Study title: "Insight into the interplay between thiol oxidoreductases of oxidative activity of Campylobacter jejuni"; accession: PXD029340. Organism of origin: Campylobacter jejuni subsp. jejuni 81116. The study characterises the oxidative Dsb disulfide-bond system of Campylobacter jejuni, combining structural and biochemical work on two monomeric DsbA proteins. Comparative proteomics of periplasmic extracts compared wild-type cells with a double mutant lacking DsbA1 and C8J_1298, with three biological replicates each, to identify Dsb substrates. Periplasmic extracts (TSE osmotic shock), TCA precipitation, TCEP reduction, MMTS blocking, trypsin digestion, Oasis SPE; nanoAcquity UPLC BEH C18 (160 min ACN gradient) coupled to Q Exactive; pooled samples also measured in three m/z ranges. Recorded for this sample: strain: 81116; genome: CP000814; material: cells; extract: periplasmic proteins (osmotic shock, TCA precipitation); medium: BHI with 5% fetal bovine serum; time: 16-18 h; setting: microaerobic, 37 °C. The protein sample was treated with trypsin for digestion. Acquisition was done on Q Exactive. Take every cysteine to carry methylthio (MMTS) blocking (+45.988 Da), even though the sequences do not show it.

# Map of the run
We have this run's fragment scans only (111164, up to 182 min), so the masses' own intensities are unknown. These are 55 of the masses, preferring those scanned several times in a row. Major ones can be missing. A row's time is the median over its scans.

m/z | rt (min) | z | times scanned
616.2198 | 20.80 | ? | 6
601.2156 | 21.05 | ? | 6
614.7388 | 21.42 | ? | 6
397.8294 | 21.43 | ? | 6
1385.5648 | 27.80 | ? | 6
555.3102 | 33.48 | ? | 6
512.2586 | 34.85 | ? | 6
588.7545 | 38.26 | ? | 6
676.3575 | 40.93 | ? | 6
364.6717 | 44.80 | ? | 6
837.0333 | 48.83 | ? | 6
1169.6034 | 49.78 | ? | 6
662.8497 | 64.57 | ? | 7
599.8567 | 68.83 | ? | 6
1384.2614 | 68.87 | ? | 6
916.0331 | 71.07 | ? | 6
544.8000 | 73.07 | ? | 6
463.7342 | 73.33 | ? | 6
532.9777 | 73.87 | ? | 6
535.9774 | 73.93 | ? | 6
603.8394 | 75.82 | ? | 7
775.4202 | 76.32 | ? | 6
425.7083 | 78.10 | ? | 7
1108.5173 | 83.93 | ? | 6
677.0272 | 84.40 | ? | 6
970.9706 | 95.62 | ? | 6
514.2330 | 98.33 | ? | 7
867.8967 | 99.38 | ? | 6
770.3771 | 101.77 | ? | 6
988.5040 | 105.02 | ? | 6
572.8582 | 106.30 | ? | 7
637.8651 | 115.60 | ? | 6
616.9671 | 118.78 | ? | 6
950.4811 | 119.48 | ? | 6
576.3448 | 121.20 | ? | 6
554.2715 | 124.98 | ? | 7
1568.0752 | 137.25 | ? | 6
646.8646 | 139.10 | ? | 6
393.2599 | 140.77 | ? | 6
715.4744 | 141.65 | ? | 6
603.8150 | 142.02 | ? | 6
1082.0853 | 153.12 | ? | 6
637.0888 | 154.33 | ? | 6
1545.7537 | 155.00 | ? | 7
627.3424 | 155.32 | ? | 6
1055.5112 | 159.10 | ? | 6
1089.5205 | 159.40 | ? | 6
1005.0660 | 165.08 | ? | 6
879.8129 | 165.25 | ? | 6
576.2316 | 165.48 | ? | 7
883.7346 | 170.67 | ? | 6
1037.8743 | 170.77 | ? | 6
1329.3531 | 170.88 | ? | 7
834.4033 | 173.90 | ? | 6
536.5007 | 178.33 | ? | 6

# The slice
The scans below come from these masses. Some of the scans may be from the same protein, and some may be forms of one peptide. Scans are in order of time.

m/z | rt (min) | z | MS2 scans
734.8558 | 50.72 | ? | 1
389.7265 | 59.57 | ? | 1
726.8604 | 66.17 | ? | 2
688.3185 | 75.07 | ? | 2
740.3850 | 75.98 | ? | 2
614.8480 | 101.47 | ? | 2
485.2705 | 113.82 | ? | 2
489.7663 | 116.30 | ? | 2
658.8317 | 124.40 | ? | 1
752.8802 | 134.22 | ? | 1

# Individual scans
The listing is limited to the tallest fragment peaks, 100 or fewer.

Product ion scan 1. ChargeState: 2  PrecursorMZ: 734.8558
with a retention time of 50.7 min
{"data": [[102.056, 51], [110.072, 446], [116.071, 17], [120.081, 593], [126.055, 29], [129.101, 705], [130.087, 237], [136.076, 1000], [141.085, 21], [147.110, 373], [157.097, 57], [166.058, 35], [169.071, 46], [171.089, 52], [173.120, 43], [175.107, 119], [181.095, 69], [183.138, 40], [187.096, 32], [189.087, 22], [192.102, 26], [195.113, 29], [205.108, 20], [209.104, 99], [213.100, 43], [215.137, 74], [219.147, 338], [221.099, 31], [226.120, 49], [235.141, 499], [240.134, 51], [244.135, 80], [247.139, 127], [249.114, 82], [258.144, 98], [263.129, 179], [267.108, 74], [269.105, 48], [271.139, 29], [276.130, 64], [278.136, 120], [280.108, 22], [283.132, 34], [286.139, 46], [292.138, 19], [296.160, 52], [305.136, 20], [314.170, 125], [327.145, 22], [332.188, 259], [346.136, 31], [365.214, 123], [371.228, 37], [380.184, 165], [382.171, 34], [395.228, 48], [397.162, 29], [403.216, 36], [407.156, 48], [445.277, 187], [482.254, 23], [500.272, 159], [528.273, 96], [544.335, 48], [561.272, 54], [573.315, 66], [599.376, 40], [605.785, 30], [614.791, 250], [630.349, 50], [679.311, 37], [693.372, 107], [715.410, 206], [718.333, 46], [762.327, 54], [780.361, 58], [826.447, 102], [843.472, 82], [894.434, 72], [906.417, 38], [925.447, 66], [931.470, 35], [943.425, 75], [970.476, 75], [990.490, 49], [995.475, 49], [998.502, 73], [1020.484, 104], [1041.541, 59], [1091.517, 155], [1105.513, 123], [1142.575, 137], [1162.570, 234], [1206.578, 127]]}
Possible sequences:
* VYTDM[Oxidation]QGNVLGQK [almost certain]
From: Putative beta-lactamase-inhibitor-like PepSY-like domain-containing protein (F8Y55_07410, A0A624F6C8)
Peak identities:
147.110	y1 +K
332.188	y3 +GQ
445.277	y4 +L
544.335	y5 +V
715.410	y7 +GN
843.472	y8 +Q
990.490	y9 +M[Oxidation]
1105.513	y10 +D
1206.578	y11 +T
129.101	y1-H2O
130.087	y1-NH3
258.144	y2-NH3
826.447	y8-NH3
235.141	a2
271.139	GNV internal
136.076	imm Y

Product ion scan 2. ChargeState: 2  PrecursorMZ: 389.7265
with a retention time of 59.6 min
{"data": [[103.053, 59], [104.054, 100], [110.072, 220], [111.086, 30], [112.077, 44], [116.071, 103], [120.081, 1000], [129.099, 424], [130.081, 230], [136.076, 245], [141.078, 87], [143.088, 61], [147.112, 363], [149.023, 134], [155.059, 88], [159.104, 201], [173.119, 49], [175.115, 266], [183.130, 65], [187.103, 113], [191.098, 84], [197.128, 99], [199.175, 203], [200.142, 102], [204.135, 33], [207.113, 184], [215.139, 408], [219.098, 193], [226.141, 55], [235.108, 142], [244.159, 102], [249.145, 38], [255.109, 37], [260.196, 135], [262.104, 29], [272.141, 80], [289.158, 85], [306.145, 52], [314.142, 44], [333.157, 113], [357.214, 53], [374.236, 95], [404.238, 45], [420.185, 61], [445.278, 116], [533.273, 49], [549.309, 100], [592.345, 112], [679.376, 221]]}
Possible sequences:
* VSFANLK [almost certain]
From: Phenylalanine--tRNA ligase alpha subunit (pheS, A8FLU6)
Peak identities:
147.112	y1 +K
260.196	y2 +L
374.236	y3 +N
445.278	y4 +A
592.345	y5 +F
679.376	y6 +S
357.214	y3-NH3
306.145	SFA internal
333.157	FAN internal
420.185	SFAN internal
120.081	imm F

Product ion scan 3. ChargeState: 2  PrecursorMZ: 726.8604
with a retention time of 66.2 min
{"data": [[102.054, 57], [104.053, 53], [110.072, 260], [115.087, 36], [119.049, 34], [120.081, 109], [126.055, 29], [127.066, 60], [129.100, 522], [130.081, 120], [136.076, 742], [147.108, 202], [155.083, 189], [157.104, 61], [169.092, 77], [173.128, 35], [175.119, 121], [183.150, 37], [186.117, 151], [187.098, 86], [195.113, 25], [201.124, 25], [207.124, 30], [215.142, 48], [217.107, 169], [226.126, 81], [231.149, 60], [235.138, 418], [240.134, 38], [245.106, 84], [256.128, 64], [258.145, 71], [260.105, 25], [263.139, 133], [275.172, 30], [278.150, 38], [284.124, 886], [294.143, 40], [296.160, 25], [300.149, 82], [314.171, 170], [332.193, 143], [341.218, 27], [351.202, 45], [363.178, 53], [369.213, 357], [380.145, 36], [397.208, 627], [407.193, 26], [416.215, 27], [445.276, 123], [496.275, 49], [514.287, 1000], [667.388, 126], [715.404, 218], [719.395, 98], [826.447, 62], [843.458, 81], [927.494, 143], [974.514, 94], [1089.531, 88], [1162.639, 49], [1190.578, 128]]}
Against scan 1, this peptide measures about 15.99 Da lighter. Recurring here: that scan's y3, y4, y7 and y8. Moved by the same mass: that scan's y9 to 974.514, y10 to 1089.531, y11 to 1190.578.
Possible sequences:
* VYTDMQGNVLGQK [almost certain]
From: Putative beta-lactamase-inhibitor-like PepSY-like domain-containing protein (F8Y55_07410, A0A624F6C8)
Peak identities:
275.172	y2 +QK
332.193	y3 +G
445.276	y4 +L
715.404	y7 +GNV
843.458	y8 +Q
974.514	y9 +M
1089.531	y10 +D
1190.578	y11 +T
263.139	b2 +VY
258.145	y2-NH3
826.447	y8-NH3
380.145	YTD internal
104.053	imm M
136.076	imm Y

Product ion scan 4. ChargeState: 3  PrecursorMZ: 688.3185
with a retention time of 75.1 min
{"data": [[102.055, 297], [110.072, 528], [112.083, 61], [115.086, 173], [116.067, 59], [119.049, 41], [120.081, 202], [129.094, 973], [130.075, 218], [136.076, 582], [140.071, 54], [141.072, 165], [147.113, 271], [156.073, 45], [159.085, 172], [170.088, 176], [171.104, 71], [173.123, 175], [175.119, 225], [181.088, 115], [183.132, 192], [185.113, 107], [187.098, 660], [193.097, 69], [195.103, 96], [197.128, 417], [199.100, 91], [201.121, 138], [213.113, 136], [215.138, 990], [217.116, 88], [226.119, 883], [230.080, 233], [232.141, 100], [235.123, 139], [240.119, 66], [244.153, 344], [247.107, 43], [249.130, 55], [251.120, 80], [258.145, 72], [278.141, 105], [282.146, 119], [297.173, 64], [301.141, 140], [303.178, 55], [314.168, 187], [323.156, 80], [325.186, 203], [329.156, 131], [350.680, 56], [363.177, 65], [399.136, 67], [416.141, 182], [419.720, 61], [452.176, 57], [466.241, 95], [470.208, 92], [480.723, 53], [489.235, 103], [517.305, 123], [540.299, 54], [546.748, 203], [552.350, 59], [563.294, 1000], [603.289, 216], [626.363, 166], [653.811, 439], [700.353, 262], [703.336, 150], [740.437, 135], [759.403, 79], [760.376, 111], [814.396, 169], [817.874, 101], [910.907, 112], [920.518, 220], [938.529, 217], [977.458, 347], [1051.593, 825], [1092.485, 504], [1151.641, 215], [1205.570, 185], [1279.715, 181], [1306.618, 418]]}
Possible sequences:
* EIGENDVTIDYNHPYAGR [almost certain]
From: Peptidyl-prolyl cis-trans isomerase (FVY41_06255, A0A6F9LBV6)
Peak identities:
175.119	y1 +R
232.141	y2 +G
303.178	y3 +A
466.241	y4 +Y
563.294	y5 +P
700.353	y6 +H
350.680	y6²⁺
814.396	y7 +N
977.458	y8 +Y
489.235	y8²⁺
1092.485	y9 +D
546.748	y9²⁺
1205.570	y10 +I
603.289	y10²⁺
1306.618	y11 +T
653.811	y11²⁺
817.874	y14²⁺ +NDV
910.907	y16²⁺ +GE
480.723	y8-NH3²⁺
102.055	a1
215.138	a2
416.141	GEND internal
110.072	imm H
136.076	imm Y

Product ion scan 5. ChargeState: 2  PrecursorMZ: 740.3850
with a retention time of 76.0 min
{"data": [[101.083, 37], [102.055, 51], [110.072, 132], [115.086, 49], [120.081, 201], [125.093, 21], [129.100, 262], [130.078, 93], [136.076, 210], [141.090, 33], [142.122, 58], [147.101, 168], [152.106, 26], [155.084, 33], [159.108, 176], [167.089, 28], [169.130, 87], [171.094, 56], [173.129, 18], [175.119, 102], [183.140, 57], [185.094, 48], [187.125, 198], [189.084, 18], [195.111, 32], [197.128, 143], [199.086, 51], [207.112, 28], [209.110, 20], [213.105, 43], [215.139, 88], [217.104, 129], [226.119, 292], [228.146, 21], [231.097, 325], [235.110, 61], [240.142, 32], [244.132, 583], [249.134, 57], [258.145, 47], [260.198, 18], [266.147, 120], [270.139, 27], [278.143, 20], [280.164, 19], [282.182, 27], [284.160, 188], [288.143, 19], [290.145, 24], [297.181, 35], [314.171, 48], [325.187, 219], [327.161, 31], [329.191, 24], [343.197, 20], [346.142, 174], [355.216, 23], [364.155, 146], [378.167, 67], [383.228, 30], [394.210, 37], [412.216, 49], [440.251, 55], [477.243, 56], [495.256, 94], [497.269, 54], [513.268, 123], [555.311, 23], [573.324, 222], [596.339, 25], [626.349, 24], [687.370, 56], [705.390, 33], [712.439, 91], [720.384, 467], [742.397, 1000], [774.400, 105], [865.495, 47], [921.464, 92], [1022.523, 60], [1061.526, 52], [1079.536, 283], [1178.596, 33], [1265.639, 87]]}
Possible sequences:
* LTSVGTFSNPSLEK [almost certain]
From: ABC transporter substrate-binding protein (CDX23_01385, A0A5T0XW66)
Peak identities:
573.324	y5
687.370	y6 +N
774.400	y7 +S
921.464	y8 +F
1022.523	y9 +T
1079.536	y10 +G
1178.596	y11 +V
1265.639	y12 +S
215.139	b2 +LT
129.100	y1-H2O
258.145	y2-H2O
555.311	y5-H2O
1061.526	y10-H2O
197.128	b2-H2O
284.160	b3-H2O
383.228	b4-H2O
440.251	b5-H2O
412.216	NPSL internal
102.055	imm E
120.081	imm F

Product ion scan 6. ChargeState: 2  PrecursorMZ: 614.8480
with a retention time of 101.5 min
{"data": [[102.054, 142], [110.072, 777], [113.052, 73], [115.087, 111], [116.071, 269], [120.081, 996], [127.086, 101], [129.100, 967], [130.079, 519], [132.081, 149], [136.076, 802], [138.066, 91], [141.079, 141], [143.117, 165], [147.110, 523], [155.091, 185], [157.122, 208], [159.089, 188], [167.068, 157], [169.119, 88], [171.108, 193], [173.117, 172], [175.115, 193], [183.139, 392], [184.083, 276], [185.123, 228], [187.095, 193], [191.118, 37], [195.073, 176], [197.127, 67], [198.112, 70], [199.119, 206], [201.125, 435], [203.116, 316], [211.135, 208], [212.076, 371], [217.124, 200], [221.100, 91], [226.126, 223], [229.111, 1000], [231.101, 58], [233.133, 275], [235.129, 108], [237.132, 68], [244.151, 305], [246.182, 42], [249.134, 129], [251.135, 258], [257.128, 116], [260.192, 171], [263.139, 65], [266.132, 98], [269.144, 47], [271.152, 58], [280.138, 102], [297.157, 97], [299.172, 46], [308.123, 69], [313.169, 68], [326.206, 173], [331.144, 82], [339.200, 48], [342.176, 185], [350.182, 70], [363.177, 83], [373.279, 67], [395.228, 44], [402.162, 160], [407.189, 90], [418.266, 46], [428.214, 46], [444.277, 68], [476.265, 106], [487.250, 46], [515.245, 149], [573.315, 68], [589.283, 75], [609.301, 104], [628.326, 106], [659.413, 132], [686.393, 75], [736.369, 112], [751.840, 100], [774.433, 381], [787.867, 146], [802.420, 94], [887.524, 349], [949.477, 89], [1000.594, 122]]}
Possible sequences:
* NNLLDTNALLK [highly likely]
From: ABC transporter substrate-binding protein (CDX23_01385, A0A5T0XW66)
Peak identities:
147.110	y1 +K
260.192	y2 +L
373.279	y3 +L
659.413	y6 +TNA
774.433	y7 +D
887.524	y8 +L
1000.594	y9 +L
342.176	b3 +NNL

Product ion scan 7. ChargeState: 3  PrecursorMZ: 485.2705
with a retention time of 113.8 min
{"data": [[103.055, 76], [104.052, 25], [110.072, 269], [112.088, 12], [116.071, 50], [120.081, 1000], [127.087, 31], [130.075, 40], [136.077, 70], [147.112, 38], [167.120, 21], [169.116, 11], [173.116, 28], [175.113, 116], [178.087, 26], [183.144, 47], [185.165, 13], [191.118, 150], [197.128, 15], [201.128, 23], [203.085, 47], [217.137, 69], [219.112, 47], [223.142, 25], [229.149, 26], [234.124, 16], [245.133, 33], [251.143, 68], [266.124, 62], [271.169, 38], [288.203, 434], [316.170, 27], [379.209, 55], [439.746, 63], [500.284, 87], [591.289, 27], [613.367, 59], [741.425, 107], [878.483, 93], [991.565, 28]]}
Possible sequences:
* FAMLLHQIPDLR [almost certain]
From: Phenylalanine--tRNA ligase alpha subunit (pheS, A8FLU6)
Peak identities:
288.203	y2 +LR
500.284	y4 +PD
613.367	y5 +I
741.425	y6 +Q
878.483	y7 +H
439.746	y7²⁺
991.565	y8 +L
219.112	b2 +FA
191.118	a2
203.085	AM internal
217.137	ML-CO internal
245.133	ML internal
266.124	HQ internal
316.170	AML internal
379.209	LHQ internal
104.052	imm M
110.072	imm H
112.088	imm R-NH3
120.081	imm F

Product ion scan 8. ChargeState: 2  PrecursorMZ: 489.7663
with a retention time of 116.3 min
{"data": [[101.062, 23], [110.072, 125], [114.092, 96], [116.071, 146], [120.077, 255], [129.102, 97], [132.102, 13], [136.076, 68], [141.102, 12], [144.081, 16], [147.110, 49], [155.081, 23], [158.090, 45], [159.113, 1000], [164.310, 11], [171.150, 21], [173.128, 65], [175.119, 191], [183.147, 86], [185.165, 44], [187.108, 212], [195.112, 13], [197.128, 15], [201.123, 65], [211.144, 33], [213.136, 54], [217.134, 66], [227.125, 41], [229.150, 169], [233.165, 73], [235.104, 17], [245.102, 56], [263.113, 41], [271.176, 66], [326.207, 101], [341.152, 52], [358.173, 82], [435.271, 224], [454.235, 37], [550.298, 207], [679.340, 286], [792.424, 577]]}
Possible sequences:
* SVLEDFLR [highly likely]
From: Phenylalanine--tRNA ligase alpha subunit (pheS, A8FLU6)
Peak identities:
175.119	y1 +R
435.271	y3 +FL
550.298	y4 +D
679.340	y5 +E
792.424	y6 +L
187.108	b2 +SV
158.090	y1-NH3
271.176	y2-NH3
159.113	a2

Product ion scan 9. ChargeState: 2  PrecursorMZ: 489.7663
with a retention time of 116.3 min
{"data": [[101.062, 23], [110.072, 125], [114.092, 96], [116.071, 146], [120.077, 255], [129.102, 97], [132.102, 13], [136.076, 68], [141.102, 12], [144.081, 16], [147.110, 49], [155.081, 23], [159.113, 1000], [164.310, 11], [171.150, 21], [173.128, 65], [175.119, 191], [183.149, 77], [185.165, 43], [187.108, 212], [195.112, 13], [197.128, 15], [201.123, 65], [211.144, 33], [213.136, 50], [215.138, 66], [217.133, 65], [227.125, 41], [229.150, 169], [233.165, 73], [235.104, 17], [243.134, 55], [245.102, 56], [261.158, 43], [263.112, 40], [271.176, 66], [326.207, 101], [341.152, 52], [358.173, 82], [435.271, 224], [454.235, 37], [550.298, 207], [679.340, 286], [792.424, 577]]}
The same precursor as scan 8 and at about the same time. The peaks in common include that scan's b2, y1, y3, y4, y5 and y6.
Possible sequences:
* SVLEDFLR [highly likely]
From: Phenylalanine--tRNA ligase alpha subunit (pheS, A8FLU6)
Peak identities:
175.119	y1 +R
435.271	y3 +FL
550.298	y4 +D
679.340	y5 +E
792.424	y6 +L
187.108	b2 +SV
271.176	y2-NH3
159.113	a2
215.138	LE-CO internal
233.165	FL-CO internal
243.134	LE internal
261.158	FL internal

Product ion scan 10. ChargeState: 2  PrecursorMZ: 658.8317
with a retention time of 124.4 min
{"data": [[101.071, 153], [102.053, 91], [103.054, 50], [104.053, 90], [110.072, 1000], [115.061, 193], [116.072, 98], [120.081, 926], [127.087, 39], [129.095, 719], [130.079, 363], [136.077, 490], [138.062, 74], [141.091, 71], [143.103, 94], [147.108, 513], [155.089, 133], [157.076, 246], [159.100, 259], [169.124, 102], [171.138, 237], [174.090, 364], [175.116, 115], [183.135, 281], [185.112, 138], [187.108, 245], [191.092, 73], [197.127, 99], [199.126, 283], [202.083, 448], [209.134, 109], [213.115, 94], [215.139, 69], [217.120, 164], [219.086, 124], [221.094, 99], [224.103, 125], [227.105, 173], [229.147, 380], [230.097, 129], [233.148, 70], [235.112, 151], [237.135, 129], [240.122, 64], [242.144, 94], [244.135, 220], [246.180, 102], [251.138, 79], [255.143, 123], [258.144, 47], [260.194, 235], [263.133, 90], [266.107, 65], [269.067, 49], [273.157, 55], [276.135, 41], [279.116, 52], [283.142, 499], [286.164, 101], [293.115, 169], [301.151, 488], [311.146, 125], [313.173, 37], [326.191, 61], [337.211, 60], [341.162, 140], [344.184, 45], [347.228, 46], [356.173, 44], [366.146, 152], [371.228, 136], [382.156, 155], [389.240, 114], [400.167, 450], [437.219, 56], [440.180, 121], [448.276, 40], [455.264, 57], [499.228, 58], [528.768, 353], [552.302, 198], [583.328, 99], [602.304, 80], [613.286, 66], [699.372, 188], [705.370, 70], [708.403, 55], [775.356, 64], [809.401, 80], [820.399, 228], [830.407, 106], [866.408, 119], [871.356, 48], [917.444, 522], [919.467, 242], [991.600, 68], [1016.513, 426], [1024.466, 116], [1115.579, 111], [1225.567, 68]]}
Possible sequences:
* NSVVSMFYELK [almost certain]
From: Peptidyl-prolyl cis-trans isomerase (FVY41_06255, A0A6F9LBV6)
Peak identities:
260.194	y2 +LK
389.240	y3 +E
552.302	y4 +Y
699.372	y5 +F
830.407	y6 +M
917.444	y7 +S
1016.513	y8 +V
1115.579	y9 +V
202.083	b2 +NS
301.151	b3 +V
371.228	y3-H2O
283.142	b3-H2O
174.090	a2
273.157	a3
366.146	SMF internal
440.180	FYE internal
104.053	imm M
120.081	imm F
136.077	imm Y
Looks chimeric with: DFHVDEQTTVK (2+), giving y2 246.180, y3 347.228, y4 448.276, b4 499.228, y7 820.399, b7 871.356, y8 919.467

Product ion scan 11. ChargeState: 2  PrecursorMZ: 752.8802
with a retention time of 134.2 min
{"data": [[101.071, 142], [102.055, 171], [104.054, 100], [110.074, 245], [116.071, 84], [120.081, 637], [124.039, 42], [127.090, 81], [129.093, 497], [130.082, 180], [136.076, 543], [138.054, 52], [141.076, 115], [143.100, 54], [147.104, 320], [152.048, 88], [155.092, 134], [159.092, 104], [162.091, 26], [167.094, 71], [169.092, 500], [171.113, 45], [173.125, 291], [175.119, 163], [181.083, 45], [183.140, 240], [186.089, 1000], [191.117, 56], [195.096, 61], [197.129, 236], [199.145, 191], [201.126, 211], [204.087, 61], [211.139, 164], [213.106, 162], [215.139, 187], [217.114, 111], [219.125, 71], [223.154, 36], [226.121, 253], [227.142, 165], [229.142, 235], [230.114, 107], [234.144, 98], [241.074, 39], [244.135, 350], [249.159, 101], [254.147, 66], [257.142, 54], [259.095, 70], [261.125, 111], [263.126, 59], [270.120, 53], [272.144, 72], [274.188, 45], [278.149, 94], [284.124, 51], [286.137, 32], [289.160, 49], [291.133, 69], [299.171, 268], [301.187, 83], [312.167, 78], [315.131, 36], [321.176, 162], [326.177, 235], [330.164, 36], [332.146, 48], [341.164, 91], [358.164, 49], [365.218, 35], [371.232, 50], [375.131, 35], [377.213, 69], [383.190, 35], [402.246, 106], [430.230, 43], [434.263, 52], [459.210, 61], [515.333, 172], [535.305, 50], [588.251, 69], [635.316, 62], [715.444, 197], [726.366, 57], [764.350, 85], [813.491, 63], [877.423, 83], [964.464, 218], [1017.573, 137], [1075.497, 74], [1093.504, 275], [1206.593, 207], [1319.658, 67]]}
Possible sequences:
* GQILESLEEEVMK [almost certain]
From: Peptidyl-prolyl cis-trans isomerase (FVY41_06255, A0A6F9LBV6)
Peak identities:
278.149	y2 +MK
635.316	y5 +EEV
764.350	y6 +E
877.423	y7 +L
964.464	y8 +S
1093.504	y9 +E
1206.593	y10 +L
1319.658	y11 +I
186.089	b2 +GQ
299.171	b3 +I
261.125	y2-NH3
1075.497	y9-H2O
330.164	LES internal
358.164	EEV internal
459.210	ESLE internal
101.071	imm Q
102.055	imm E
104.054	imm M

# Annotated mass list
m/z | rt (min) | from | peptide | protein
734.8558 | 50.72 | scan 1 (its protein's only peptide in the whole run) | VYTDM[Oxidation]QGNVLGQK | Putative beta-lactamase-inhibitor-like PepSY-like domain-containing protein (A0A624F6C8) (rests on one peptide)
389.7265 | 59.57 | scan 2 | VSFANLK | pheS
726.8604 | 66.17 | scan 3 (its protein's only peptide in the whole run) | VYTDMQGNVLGQK | Putative beta-lactamase-inhibitor-like PepSY-like domain-containing protein (A0A624F6C8) (rests on one peptide)
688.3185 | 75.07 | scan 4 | EIGENDVTIDYNHPYAGR | Peptidyl-prolyl cis-trans isomerase (A0A6F9LBV6)
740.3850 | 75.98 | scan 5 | LTSVGTFSNPSLEK | ABC transporter substrate-binding protein (A0A5T0XW66)
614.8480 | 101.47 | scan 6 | NNLLDTNALLK | ABC transporter substrate-binding protein (A0A5T0XW66)
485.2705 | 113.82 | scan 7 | FAMLLHQIPDLR | pheS
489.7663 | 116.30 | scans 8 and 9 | SVLEDFLR | pheS
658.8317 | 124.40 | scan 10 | NSVVSMFYELK | Peptidyl-prolyl cis-trans isomerase (A0A6F9LBV6)
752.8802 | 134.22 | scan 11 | GQILESLEEEVMK | Peptidyl-prolyl cis-trans isomerase (A0A6F9LBV6)

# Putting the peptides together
- Scans 2, 7, 8 and 9: 3 peptides of Phenylalanine--tRNA ligase alpha subunit (pheS, A8FLU6). These scans cover residues 213-227 and 305-316 of its 330 residues.
- Scans 4, 10 and 11: 3 peptides of Peptidyl-prolyl cis-trans isomerase (FVY41_06255, A0A6F9LBV6). These scans cover residues 6-16, 40-52 and 112-129 of its 193 residues.
- Scans 5 and 6: 2 peptides of ABC transporter substrate-binding protein (CDX23_01385, A0A5T0XW66). These scans cover residues 61-74 and 216-226 of its 268 residues.